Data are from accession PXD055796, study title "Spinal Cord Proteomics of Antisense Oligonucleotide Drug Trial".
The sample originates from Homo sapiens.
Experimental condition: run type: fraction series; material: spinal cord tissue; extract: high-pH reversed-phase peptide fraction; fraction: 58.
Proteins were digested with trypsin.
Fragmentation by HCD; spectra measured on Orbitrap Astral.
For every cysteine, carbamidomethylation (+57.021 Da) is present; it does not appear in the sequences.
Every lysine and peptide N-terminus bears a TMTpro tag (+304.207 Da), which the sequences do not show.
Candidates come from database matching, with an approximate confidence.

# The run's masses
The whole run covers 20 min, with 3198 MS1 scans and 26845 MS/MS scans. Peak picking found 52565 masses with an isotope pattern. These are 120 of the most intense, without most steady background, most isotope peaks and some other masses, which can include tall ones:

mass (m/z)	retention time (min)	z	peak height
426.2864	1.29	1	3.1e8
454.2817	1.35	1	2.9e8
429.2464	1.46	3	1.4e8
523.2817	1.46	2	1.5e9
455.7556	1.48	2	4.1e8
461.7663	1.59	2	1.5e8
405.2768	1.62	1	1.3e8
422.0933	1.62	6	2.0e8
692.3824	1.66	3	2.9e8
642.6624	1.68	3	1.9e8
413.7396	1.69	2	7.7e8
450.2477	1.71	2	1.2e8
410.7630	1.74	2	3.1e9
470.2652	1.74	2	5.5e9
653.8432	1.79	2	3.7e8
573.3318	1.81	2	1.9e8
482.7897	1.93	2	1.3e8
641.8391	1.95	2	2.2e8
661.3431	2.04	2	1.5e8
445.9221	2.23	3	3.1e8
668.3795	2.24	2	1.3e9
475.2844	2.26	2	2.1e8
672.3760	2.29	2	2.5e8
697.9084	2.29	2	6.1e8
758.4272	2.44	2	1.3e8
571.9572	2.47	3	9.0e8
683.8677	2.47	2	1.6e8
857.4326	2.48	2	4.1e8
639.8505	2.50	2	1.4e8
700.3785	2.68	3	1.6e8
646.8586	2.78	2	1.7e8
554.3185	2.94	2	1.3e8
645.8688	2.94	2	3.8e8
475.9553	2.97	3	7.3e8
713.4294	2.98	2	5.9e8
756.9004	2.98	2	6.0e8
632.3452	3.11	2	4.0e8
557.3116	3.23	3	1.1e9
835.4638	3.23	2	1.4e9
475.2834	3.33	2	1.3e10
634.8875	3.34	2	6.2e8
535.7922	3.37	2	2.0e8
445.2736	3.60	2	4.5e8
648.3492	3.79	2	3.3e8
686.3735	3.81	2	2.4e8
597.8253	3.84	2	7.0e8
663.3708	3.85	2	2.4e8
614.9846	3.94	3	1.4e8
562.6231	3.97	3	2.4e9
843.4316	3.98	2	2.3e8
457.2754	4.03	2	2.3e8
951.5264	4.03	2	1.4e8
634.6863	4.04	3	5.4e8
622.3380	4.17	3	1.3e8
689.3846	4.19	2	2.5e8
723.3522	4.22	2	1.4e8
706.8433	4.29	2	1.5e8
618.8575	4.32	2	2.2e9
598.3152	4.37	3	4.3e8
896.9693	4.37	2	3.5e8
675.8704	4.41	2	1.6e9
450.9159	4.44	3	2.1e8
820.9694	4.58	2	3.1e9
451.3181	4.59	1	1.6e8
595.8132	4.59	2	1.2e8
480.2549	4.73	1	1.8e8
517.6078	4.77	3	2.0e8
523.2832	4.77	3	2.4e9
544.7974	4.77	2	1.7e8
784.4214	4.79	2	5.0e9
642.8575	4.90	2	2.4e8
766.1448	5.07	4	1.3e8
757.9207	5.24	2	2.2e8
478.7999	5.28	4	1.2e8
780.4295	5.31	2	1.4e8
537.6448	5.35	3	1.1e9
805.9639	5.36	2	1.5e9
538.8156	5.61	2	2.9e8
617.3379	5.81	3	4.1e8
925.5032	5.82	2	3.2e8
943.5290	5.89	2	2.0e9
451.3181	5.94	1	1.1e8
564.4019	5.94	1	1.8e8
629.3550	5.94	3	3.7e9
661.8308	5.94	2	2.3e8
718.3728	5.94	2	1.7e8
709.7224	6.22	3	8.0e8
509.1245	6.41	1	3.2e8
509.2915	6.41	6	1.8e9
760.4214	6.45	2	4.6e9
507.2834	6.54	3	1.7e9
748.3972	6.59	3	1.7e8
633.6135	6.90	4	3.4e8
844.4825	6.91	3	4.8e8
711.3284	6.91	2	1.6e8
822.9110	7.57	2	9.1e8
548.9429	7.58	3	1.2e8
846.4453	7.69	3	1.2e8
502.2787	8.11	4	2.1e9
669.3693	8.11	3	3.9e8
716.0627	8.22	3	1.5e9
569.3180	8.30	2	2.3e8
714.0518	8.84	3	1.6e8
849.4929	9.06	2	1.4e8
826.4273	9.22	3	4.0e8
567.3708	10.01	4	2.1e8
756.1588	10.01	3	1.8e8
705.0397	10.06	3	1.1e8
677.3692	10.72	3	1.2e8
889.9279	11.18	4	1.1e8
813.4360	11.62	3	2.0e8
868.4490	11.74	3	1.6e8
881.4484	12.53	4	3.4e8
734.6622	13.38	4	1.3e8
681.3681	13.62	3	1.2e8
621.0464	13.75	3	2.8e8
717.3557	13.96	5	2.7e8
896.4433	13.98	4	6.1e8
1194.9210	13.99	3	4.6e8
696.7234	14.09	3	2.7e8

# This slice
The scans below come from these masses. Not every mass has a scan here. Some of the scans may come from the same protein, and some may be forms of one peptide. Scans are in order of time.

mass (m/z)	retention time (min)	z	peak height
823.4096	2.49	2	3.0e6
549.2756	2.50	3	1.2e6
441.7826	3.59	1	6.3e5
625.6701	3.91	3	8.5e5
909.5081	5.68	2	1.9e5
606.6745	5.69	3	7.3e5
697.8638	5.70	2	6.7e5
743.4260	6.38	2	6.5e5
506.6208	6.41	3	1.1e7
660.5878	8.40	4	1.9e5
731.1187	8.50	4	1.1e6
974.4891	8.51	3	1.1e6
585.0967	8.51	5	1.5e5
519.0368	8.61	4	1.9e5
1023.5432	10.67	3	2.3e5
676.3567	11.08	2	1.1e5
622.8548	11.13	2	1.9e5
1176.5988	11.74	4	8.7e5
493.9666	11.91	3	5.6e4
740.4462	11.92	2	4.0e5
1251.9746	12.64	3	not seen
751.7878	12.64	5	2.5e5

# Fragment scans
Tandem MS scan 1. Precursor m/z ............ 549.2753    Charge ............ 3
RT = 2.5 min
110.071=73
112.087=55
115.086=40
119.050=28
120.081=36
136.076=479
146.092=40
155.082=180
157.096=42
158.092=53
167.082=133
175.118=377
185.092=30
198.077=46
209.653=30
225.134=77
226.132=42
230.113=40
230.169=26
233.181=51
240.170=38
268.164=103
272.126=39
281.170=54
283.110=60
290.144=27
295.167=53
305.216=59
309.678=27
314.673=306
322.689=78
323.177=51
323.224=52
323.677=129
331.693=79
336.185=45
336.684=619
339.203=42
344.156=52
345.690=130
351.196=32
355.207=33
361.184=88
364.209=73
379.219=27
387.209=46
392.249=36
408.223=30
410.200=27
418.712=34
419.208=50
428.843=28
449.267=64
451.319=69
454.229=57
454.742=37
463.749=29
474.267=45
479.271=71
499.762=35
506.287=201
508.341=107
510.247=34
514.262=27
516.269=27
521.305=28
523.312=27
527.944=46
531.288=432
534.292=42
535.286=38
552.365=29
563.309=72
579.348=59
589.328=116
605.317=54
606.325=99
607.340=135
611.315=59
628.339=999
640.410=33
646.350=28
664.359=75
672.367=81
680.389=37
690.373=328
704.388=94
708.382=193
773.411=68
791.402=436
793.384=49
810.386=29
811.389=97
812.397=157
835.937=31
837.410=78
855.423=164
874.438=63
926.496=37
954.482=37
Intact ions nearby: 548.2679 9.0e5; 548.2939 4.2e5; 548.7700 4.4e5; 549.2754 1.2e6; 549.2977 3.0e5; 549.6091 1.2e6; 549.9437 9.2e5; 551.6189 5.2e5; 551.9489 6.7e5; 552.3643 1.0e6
Candidate sequences:
  SGGTTM[Oxidation]YPGIADR | very high
Protein: Actin, cytoplasmic 2 (ACTG1, P63261) (or a close relative)
Annotation: 175.118 (y(1)) | 290.144 (y(2)) | 361.184 (y(3)) | 474.267 (y(4)) | 531.288 (y(5)) | 628.339 (y(6)) | 314.673 (y(6) 2+) | 791.402 (y(7)) | 392.249 (b(1)) | 449.267 (b(2)) | 506.287 (b(3)) | 607.340 (b(4)) | 708.382 (b(5)) | 855.423 (b(6)) | 158.092 (y(1)-NH3) | 344.156 (y(3)-NH3) | 514.262 (y(5)-NH3) | 611.315 (y(6)-NH3) | 874.438 (y(8)-CH4SO) | 589.328 (b(4)-H2O) | 690.373 (b(5)-H2O) | 837.410 (b(6)-H2O) | 954.482 (b(7)-CH4SO) | 680.389 (a(5)) | 527.944 (p-CH4SO 3+) | 155.082 (internal-PG) | 268.164 (internal-PGI) | 339.203 (internal-PGIA) | 454.229 (internal-PGIAD) | 112.087 (immonium R-NH3) | 136.076 (immonium Y) | 305.216 (whole tag)

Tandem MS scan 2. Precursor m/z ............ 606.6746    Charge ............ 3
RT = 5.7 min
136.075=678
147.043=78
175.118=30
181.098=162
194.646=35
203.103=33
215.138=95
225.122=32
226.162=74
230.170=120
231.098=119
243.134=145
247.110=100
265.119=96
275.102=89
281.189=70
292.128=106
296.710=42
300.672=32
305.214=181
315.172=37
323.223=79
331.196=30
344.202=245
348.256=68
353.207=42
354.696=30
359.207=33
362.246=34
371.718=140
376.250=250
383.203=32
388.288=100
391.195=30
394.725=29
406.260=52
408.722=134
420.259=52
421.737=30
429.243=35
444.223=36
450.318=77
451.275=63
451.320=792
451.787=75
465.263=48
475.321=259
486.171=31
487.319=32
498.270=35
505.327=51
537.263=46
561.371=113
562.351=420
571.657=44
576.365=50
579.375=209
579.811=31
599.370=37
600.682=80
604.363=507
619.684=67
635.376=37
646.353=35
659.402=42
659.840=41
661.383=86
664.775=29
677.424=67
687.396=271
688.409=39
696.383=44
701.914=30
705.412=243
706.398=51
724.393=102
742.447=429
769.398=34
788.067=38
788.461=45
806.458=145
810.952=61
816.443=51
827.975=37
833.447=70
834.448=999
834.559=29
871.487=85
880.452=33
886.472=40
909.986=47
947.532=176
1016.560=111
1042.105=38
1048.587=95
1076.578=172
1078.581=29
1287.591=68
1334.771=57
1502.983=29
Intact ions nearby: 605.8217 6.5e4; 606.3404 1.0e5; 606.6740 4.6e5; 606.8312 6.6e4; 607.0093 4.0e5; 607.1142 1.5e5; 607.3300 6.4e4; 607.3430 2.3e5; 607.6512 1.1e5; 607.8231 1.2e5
Candidate sequences:
  AVETELEYQK | very high
Protein: Disheveled-associated activator of morphogenesis 1 (DAAM1, Q9Y4D1)
Annotation: 451.320 (y(1)) | 226.162 (y(1) 2+) | 579.375 (y(2)) | 742.447 (y(3)) | 371.718 (y(3) 2+) | 871.487 (y(4)) | 376.250 (b(1)) | 475.321 (b(2)) | 604.363 (b(3)) | 705.412 (b(4)) | 834.448 (b(5)) | 947.532 (b(6)) | 1076.578 (b(7)) | 561.371 (y(2)-H2O) | 562.351 (y(2)-NH3) | 687.396 (b(4)-H2O) | 816.443 (b(5)-H2O) | 348.256 (a(1)) | 576.365 (a(3)) | 806.458 (a(5)) | 1048.587 (a(7)) | 600.682 (p-H2O 3+) | 203.103 (internal-ET-CO) | 215.138 (internal-EL-CO) | 225.122 (internal-EL-H2O) | 231.098 (internal-ET) | 243.134 (internal-EL) | 292.128 (internal-YQ) | 136.075 (immonium Y) | 305.214 (whole tag)

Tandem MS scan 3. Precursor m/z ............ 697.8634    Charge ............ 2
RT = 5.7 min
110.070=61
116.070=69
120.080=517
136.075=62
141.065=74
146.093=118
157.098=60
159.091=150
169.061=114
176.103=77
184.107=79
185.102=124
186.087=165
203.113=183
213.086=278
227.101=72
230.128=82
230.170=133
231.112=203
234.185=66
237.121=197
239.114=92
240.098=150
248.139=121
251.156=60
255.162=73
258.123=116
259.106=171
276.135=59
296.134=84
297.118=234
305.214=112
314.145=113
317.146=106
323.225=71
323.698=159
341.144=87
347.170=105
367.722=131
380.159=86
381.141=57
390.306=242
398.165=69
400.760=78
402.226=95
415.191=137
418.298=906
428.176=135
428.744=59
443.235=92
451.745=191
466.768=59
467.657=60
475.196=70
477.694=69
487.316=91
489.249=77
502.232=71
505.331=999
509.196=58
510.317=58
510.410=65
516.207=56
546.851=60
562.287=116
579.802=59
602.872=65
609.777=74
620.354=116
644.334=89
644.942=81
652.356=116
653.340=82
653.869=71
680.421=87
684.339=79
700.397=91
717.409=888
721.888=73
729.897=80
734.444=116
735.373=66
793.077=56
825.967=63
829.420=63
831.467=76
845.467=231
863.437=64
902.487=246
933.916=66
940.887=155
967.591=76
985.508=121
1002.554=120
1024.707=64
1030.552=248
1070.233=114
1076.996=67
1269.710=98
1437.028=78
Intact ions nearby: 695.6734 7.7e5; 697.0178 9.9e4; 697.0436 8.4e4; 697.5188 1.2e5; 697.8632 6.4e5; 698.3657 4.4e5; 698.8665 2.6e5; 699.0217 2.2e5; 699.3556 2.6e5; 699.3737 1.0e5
Candidate sequences: not identified

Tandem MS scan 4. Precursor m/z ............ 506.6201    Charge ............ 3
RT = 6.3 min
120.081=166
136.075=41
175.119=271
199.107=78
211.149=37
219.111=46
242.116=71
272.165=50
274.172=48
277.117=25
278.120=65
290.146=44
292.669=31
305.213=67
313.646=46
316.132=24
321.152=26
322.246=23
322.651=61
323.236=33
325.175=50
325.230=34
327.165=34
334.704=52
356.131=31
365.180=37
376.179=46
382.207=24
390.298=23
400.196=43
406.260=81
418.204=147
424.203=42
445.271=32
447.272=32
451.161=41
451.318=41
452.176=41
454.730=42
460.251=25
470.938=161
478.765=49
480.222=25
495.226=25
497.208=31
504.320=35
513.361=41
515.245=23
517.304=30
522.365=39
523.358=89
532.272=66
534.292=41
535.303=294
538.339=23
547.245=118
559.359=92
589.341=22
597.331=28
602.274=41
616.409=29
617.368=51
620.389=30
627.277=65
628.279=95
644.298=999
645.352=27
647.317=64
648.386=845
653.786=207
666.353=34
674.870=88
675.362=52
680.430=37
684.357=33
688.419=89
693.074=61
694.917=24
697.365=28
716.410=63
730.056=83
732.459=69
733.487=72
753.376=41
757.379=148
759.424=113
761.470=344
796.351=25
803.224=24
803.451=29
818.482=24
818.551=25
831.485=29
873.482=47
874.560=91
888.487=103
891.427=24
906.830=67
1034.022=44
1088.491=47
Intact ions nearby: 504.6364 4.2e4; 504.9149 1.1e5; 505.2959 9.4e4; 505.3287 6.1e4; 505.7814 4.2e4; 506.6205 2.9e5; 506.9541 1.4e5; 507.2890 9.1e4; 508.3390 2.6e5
Candidate sequences:
  TELILPEQDR | very high
Protein: Protein AHNAK2 (AHNAK2, Q8IVF2)
Annotation: 175.119 (y(1)) | 290.146 (y(2)) | 418.204 (y(3)) | 547.245 (y(4)) | 644.298 (y(5)) | 322.651 (y(5) 2+) | 757.379 (y(6)) | 406.260 (b(1)) | 535.303 (b(2)) | 648.386 (b(3)) | 761.470 (b(4)) | 874.560 (b(5)) | 400.196 (y(3)-H2O) | 627.277 (y(5)-NH3) | 313.646 (y(5)-H2O 2+) | 620.389 (a(3)) | 759.424 (p 2+) | 305.213 (whole tag)

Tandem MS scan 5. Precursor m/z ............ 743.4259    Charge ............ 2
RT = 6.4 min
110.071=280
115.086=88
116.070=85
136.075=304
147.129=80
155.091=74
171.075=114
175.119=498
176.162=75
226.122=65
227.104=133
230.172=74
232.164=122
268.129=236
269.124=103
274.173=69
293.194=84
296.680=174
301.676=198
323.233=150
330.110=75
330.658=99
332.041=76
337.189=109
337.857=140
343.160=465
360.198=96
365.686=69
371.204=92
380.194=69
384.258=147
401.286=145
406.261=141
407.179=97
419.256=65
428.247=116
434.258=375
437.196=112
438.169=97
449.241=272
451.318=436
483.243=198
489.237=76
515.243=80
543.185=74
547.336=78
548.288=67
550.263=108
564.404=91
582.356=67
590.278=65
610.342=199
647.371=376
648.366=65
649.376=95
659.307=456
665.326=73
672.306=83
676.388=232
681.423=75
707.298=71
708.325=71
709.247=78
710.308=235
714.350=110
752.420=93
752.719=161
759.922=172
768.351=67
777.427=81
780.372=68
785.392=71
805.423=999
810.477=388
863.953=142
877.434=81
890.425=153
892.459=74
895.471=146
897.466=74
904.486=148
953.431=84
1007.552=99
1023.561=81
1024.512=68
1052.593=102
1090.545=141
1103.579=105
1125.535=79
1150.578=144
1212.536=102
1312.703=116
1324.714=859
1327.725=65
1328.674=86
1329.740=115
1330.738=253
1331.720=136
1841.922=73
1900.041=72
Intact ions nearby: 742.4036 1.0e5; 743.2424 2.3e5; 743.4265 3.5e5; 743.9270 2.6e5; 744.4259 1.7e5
Candidate sequences:
  ELEEVMK | very high
Protein: Splicing regulatory glutamine/lysine-rich protein 1 (SREK1, Q8WXA9)
Annotation: 451.318 (y(1)) | 582.356 (y(2)) | 681.423 (y(3)) | 810.477 (y(4)) | 1052.593 (y(6)) | 434.258 (b(1)) | 547.336 (b(2)) | 676.388 (b(3)) | 805.423 (b(4)) | 904.486 (b(5)) | 406.261 (a(1)) | 777.427 (a(4))

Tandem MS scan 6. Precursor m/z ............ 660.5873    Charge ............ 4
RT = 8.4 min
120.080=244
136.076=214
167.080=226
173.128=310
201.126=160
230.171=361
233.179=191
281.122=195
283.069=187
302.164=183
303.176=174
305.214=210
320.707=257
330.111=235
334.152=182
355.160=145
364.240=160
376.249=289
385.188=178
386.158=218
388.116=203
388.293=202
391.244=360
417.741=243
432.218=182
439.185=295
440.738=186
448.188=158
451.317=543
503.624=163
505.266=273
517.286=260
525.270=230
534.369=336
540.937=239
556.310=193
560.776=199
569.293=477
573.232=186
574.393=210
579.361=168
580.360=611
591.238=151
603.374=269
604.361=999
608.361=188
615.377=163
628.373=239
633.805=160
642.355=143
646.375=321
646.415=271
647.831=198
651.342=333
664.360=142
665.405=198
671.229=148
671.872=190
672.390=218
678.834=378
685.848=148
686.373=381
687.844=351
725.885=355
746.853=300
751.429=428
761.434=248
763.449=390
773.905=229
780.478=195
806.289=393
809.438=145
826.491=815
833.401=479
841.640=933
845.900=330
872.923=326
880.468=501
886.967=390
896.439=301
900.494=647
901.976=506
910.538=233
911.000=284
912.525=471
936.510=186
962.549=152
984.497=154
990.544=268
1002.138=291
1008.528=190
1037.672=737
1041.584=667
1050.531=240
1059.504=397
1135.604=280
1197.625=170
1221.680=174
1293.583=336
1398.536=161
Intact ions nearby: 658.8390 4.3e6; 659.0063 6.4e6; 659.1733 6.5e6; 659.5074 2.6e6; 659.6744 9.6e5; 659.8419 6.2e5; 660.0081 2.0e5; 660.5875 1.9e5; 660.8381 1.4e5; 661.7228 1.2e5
Candidate sequences:
  ALDFEQEM[Oxidation]ATAASSSSLEK | very high
Protein: Actin, cytoplasmic 2 (ACTG1, P63261) (or a close relative)
Annotation: 451.317 (y(1)) | 580.360 (y(2)) | 780.478 (y(4)) | 1041.584 (y(7)) | 376.249 (b(1)) | 604.361 (b(3)) | 751.429 (b(4)) | 880.468 (b(5)) | 1008.528 (b(6)) | 763.449 (y(4)-NH3) | 120.080 (immonium F) | 305.214 (whole tag)

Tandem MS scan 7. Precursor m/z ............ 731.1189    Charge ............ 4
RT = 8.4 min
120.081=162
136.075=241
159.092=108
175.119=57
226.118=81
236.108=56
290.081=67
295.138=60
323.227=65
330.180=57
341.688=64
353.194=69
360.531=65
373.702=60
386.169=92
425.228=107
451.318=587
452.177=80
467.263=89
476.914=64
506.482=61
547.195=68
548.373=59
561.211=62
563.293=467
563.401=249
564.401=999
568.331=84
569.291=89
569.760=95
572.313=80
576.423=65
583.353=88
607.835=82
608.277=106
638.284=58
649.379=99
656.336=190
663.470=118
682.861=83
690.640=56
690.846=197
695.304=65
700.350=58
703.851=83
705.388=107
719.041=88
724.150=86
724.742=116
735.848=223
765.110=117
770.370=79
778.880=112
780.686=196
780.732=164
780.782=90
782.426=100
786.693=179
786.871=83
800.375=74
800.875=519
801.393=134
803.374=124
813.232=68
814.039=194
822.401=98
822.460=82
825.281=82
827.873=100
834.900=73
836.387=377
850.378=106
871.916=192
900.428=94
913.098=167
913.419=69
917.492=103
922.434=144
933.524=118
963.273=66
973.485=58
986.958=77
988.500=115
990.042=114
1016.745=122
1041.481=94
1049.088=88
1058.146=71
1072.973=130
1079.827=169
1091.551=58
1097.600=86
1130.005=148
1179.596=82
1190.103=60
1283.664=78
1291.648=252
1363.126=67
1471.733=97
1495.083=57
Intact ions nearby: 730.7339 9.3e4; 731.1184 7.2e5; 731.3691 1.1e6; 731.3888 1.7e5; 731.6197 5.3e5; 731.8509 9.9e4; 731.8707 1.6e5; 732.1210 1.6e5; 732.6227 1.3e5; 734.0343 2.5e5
Candidate sequences:
  REDSGLYWCEAATEDGNVLK | very high
Protein: High affinity immunoglobulin gamma Fc receptor I (FCGR1A, P12314)
Annotation: 451.318 (y(1)) | 564.401 (y(2)) | 663.470 (y(3)) | 705.388 (b(3)) | 353.194 (b(3) 2+) | 425.228 (b(5) 2+) | 563.293 (b(7) 2+) | 656.336 (b(8) 2+) | 800.875 (b(10) 2+) | 836.387 (b(11) 2+) | 871.916 (b(12) 2+) | 922.434 (b(13) 2+) | 986.958 (b(14) 2+) | 1072.973 (b(16) 2+) | 1130.005 (b(17) 2+) | 827.873 (b(11)-NH3 2+) | 913.419 (b(13)-H2O 2+) | 386.169 (internal-DGNV) | 547.195 (internal-WCEA) | 136.075 (immonium Y) | 159.092 (immonium W)

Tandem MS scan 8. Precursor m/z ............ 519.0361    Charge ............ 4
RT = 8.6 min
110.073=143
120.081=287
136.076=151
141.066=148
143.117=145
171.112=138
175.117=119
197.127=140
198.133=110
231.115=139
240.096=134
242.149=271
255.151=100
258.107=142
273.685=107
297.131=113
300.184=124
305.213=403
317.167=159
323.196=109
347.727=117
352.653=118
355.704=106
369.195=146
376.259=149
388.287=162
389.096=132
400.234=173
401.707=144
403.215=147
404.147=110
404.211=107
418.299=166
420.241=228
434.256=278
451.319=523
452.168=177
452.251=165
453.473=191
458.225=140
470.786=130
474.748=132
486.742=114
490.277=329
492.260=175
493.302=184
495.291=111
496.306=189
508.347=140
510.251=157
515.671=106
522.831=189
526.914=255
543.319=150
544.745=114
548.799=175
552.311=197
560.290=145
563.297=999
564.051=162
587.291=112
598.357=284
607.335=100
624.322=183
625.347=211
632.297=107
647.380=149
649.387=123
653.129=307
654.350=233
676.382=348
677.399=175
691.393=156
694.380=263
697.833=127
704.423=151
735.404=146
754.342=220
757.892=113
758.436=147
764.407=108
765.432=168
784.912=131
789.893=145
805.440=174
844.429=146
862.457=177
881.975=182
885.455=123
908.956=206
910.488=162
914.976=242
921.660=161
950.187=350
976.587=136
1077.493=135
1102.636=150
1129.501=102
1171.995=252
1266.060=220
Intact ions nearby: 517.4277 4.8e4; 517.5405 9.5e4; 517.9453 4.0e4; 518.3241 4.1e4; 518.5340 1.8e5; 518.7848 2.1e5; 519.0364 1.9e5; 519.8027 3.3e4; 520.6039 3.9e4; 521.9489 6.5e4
Candidate sequences:
  EELEGLIQEQM[Oxidation]K selected as M+2 | very high
Protein: Beta-adducin (ADD2, P35612)
Annotation: 451.319 (y(1)) | 598.357 (y(2)) | 492.260 (y(5) 2+) | 548.799 (y(6) 2+) | 434.256 (b(1)) | 563.297 (b(2)) | 676.382 (b(3)) | 862.457 (b(5)) | 625.347 (y(8)-NH3 2+) | 844.429 (b(5)-H2O) | 305.213 (whole tag)

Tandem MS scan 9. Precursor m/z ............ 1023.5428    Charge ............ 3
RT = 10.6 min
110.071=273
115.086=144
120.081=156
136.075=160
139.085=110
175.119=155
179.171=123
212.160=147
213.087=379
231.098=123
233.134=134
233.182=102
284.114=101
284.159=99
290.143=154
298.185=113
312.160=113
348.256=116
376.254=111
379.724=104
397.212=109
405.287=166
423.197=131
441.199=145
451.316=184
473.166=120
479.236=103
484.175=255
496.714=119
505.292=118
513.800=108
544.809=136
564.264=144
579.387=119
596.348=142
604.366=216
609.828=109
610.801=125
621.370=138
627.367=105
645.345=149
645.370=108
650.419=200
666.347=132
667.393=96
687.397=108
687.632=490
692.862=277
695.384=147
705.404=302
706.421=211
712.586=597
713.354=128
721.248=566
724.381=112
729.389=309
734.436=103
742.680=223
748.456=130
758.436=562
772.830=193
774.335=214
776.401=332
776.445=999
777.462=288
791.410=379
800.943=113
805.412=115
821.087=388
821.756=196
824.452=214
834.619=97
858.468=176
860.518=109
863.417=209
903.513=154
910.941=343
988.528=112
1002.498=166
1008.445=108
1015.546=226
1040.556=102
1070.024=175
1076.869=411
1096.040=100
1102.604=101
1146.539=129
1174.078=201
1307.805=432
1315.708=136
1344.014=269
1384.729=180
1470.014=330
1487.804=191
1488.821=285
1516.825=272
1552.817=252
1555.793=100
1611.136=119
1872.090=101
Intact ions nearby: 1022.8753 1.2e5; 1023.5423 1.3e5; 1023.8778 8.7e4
Candidate sequences:
  AEVTAPDVEVSLPSM[Oxidation]EVDVQAQK selected as M+2 | moderate
  AEVTAPDVEVSLP[Oxidation]SMEVDVQAQK selected as M+2 | very low
The peaks do not settle the modification site.
Protein: Protein AHNAK2 (AHNAK2, Q8IVF2)
Annotation (best match): 451.316 (y(1)) | 579.387 (y(2)) | 650.419 (y(3)) | 776.401 (y(11) 2+) | 821.756 (y(20) 3+) | 376.254 (b(1)) | 505.292 (b(2)) | 604.366 (b(3)) | 705.404 (b(4)) | 776.445 (b(5)) | 988.528 (b(7)) | 1315.708 (b(10)) | 860.518 (y(5)-NH3) | 1487.804 (y(11)-CH4SO) | 687.397 (b(4)-H2O) | 758.436 (b(5)-H2O) | 1384.729 (b(11)-H2O) | 348.256 (a(1)) | 748.456 (a(5))

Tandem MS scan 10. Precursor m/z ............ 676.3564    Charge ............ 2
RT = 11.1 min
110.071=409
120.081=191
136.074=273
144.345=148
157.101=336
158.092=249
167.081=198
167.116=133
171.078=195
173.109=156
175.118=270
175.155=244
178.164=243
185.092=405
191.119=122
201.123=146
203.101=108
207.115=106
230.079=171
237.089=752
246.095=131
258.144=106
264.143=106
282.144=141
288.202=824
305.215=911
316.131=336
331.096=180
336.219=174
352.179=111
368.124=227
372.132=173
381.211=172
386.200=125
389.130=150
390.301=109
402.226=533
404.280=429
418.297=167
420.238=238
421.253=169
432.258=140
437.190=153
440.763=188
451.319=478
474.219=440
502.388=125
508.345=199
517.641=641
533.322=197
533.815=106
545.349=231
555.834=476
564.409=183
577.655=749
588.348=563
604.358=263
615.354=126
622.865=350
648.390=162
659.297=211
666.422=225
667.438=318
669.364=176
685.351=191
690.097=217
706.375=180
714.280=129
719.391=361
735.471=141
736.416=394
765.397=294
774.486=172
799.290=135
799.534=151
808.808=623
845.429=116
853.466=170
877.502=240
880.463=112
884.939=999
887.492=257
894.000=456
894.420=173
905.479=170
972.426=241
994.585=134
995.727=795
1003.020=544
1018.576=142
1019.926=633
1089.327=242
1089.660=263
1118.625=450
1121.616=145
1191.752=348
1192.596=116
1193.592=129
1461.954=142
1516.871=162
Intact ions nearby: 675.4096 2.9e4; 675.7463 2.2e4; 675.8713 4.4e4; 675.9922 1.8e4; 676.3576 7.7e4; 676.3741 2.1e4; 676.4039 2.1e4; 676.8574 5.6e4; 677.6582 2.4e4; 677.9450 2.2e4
Candidate sequences:
  VEADVSLPSM | moderate
Protein: Protein AHNAK2 (AHNAK2, Q8IVF2), if the peptide is right
Annotation: 237.089 (y(2)) | 404.280 (b(1)) | 533.322 (b(2)) | 604.358 (b(3)) | 719.391 (b(4)) | 905.479 (b(6)) | 1018.576 (b(7)) | 316.131 (y(3)-H2O) | 305.215 (whole tag)

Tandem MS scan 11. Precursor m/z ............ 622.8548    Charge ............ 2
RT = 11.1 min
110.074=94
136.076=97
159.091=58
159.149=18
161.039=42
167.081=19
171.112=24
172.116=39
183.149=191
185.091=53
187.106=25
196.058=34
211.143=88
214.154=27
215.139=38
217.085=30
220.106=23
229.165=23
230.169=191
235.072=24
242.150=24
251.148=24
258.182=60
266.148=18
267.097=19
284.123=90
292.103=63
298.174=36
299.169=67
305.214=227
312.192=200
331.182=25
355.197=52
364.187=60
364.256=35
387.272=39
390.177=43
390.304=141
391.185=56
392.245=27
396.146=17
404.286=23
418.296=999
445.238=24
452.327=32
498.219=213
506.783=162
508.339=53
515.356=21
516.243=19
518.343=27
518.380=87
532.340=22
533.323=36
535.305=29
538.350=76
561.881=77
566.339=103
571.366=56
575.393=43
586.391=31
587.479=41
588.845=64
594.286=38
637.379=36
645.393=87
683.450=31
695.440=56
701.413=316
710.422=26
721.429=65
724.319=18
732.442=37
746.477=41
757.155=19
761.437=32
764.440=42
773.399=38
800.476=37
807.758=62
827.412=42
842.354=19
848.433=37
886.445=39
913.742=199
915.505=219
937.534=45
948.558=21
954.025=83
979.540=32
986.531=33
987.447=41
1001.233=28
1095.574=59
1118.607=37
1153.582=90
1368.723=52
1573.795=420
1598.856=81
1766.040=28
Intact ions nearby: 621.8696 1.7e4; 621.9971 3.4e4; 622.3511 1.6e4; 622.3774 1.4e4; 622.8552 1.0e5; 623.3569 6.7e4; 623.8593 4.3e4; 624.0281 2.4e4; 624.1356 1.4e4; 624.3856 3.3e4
Candidate sequences:
  IPADVDPLT | very high
Protein: Alpha-crystallin B chain (CRYAB, P02511)
Annotation: 445.238 (y(4)) | 827.412 (y(8)) | 418.296 (b(1)) | 515.356 (b(2)) | 586.391 (b(3)) | 701.413 (b(4)) | 800.476 (b(5)) | 915.505 (b(6)) | 215.139 (y(2)-H2O) | 312.192 (y(3)-H2O) | 390.304 (a(1)) | 284.123 (internal-PAD) | 498.219 (internal-PADVD) | 305.214 (whole tag)

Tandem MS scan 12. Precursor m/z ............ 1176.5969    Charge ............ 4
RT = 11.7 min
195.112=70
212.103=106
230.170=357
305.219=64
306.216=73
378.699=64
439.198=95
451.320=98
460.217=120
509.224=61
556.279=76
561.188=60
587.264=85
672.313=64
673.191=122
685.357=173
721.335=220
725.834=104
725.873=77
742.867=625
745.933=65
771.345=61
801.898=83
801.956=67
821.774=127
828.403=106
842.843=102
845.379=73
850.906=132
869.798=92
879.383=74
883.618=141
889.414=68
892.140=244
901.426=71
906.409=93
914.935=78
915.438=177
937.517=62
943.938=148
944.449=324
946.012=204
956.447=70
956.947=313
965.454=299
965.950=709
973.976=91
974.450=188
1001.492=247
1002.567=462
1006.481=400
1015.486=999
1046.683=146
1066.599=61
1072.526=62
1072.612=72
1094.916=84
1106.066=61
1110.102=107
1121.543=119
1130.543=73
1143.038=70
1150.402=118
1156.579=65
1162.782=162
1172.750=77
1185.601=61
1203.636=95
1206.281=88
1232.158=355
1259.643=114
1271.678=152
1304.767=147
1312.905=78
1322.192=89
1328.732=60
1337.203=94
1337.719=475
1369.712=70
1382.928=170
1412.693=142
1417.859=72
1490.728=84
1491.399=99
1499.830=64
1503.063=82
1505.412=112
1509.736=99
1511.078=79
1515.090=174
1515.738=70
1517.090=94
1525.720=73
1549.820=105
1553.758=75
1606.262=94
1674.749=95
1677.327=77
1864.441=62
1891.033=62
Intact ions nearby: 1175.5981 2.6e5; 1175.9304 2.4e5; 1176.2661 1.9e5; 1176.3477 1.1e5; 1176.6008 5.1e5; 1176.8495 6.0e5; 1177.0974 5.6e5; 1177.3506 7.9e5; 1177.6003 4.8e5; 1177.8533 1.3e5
Candidate sequences:
  GDEDTKDDSEETVPNPFSQLTDQELEEYKK | very high
Protein: Beta-adducin (ADD2, P35612)
Annotation: 451.320 (y(1)) | 883.618 (y(2)) | 1046.683 (y(3)) | 1304.767 (y(5)) | 1417.859 (y(6)) | 1891.033 (y(10)) | 946.012 (y(10) 2+) | 1002.567 (y(11) 2+) | 1066.599 (y(12) 2+) | 1110.102 (y(13) 2+) | 1232.158 (y(15) 2+) | 821.774 (y(15) 3+) | 1337.719 (y(17) 2+) | 892.140 (y(17) 3+) | 721.335 (b(4)) | 1369.712 (b(7)) | 685.357 (b(7) 2+) | 742.867 (b(8) 2+) | 850.906 (b(10) 2+) | 915.438 (b(11) 2+) | 965.950 (b(12) 2+) | 1015.486 (b(13) 2+) | 937.517 (y(10)-NH3 2+) | 1328.732 (y(17)-H2O 2+) | 1553.758 (b(9)-H2O) | 906.409 (b(11)-H2O 2+) | 956.947 (b(12)-H2O 2+) | 1006.481 (b(13)-H2O 2+) | 212.103 (internal-PN) | 460.217 (internal-PFSQ)

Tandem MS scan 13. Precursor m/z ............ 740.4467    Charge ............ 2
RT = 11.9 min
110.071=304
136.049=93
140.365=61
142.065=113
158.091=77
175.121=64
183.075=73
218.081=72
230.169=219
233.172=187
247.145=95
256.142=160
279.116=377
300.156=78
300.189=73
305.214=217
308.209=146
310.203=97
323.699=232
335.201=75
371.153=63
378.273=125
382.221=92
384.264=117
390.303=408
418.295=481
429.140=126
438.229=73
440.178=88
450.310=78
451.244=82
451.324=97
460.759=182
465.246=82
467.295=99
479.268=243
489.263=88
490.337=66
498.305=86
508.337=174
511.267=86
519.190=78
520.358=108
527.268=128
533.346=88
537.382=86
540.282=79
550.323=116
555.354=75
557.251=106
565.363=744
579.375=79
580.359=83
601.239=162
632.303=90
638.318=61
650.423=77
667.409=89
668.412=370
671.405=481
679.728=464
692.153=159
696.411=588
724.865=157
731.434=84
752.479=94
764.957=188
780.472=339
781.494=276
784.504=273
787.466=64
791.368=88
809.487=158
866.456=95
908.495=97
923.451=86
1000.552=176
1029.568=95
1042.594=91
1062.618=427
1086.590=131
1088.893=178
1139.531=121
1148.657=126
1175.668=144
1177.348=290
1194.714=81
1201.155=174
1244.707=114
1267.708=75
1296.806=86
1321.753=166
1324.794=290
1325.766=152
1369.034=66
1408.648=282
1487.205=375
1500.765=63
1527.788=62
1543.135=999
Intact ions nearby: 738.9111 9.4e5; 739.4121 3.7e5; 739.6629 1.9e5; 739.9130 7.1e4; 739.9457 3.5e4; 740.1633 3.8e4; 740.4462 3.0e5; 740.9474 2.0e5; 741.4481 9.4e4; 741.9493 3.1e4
Candidate sequences:
  LFMIYGK | very high
Protein: Oxysterol-binding protein-related protein 2 (OSBPL2, Q9H1P3)
Annotation: 451.324 (y(1)) | 508.337 (y(2)) | 671.405 (y(3)) | 784.504 (y(4)) | 1062.618 (y(6)) | 418.295 (b(1)) | 565.363 (b(2)) | 696.411 (b(3)) | 809.487 (b(4)) | 1029.568 (b(6)) | 390.303 (a(1)) | 537.382 (a(2)) | 668.412 (a(3)) | 781.494 (a(4)) | 731.434 (p-H2O 2+) | 305.214 (whole tag)

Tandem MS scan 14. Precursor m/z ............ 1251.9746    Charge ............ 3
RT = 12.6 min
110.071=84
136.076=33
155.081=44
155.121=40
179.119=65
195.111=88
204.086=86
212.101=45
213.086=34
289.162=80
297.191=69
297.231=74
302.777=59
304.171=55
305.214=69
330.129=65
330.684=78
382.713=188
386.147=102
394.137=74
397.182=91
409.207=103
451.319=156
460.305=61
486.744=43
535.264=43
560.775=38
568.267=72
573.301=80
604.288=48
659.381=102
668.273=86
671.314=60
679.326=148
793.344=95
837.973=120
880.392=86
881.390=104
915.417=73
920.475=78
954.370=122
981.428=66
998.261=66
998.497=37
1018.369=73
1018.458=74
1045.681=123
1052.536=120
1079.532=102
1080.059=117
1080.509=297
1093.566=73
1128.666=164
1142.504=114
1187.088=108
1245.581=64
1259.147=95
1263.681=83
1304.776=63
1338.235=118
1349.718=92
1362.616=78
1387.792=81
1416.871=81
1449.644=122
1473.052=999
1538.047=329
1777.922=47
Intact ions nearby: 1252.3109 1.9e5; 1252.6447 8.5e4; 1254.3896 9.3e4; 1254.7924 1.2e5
Candidate sequences:
  DDSEETVPNPFSQLTDQELEEYKK | high
Protein: Beta-adducin (ADD2, P35612)
Annotation: 451.319 (y(1)) | 1304.776 (y(5)) | 837.973 (y(8) 2+) | 535.264 (b(2)) | 880.392 (b(5)) | 981.428 (b(6)) | 1080.509 (b(7)) | 604.288 (b(3)-H2O) | 136.076 (immonium Y) | 305.214 (whole tag)

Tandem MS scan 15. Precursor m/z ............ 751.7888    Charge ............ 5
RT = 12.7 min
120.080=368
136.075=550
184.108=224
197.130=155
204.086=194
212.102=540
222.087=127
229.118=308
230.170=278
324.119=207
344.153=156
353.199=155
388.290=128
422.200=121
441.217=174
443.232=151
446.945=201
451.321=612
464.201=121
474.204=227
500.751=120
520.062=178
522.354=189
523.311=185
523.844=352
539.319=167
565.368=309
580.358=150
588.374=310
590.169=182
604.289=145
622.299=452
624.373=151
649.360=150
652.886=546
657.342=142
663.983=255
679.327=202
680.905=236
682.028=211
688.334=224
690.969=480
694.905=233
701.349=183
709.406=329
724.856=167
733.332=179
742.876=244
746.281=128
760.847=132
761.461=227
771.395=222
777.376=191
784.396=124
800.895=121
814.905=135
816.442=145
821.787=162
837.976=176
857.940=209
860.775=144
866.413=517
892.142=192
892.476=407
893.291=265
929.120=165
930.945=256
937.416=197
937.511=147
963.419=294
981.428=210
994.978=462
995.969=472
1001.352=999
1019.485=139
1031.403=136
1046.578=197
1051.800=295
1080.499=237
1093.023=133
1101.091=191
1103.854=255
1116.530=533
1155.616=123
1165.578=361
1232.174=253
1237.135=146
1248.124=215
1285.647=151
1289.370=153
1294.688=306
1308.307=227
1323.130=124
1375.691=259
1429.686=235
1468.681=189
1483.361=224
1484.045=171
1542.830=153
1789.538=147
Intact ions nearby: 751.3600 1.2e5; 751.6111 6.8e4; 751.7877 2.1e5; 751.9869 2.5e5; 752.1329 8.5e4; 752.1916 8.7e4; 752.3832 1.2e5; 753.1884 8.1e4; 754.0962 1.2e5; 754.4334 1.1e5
Candidate sequences:
  DDSEETVPNPFSQLTDQELEEYKK selected as M+1 | high
Protein: Beta-adducin (ADD2, P35612)
Annotation: 451.321 (y(1)) | 523.844 (y(3) 2+) | 588.374 (y(4) 2+) | 652.886 (y(5) 2+) | 837.976 (y(8) 2+) | 1232.174 (y(15) 2+) | 821.787 (y(15) 3+) | 892.142 (y(17) 3+) | 622.299 (b(3)) | 981.428 (b(6)) | 1080.499 (b(7)) | 937.511 (y(10)-NH3 2+) | 1101.091 (y(13)-H2O 2+) | 604.289 (b(3)-H2O) | 733.332 (b(4)-H2O) | 963.419 (b(6)-H2O) | 120.080 (immonium F) | 136.075 (immonium Y) | 892.476 (y(17) 3+ iso1)

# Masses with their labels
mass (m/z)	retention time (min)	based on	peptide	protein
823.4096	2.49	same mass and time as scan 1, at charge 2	SGGTTM[Oxidation]YPGIADR	ACTG1 (or a close relative)
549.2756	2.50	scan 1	SGGTTM[Oxidation]YPGIADR	ACTG1 (or a close relative)
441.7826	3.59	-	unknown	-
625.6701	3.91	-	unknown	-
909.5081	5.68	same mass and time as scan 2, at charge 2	AVETELEYQK	DAAM1
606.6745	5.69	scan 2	AVETELEYQK	DAAM1
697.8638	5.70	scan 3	unknown	-
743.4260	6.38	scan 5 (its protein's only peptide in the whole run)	ELEEVMK	SREK1 (rests on one peptide)
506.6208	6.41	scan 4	TELILPEQDR	AHNAK2
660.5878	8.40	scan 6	ALDFEQEM[Oxidation]ATAASSSSLEK	ACTG1 (or a close relative)
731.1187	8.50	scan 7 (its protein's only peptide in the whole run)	REDSGLYWCEAATEDGNVLK	FCGR1A (rests on one peptide)
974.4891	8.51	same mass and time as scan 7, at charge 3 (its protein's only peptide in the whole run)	REDSGLYWCEAATEDGNVLK	FCGR1A (rests on one peptide)
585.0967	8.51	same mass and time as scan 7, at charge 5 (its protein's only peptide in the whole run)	REDSGLYWCEAATEDGNVLK	FCGR1A (rests on one peptide)
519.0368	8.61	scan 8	EELEGLIQEQM[Oxidation]K selected as M+2	ADD2
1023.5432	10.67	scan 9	AEVTAPDVEVSLPSM[Oxidation]EVDVQAQK selected as M+2 (site uncertain)	AHNAK2
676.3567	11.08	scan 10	VEADVSLPSM (uncertain)	AHNAK2, if the peptide is right
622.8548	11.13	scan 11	IPADVDPLT	CRYAB
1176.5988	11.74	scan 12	GDEDTKDDSEETVPNPFSQLTDQELEEYKK	ADD2
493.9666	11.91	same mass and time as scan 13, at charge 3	LFMIYGK	OSBPL2
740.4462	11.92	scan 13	LFMIYGK	OSBPL2
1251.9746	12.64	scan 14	DDSEETVPNPFSQLTDQELEEYKK	ADD2
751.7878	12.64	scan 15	DDSEETVPNPFSQLTDQELEEYKK selected as M+1	ADD2

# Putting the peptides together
- Scans 1 and 6: 2 peptides of Actin, cytoplasmic 2 (ACTG1, P63261). These scans cover residues 220-238 and 300-312 of its 375 residues. Each could also come from a close relative.
- Scans 4 and 9: 2 peptides of Protein AHNAK2 (AHNAK2, Q8IVF2). These scans cover residues 1940-1962 and 5770-5779 of its 5795 residues. Scan 10 may belong here too.
- Scans 8, 12, 14 and 15: 3 peptides of Beta-adducin (ADD2, P35612). These scans cover residues 65-76 and 541-570 of its 726 residues.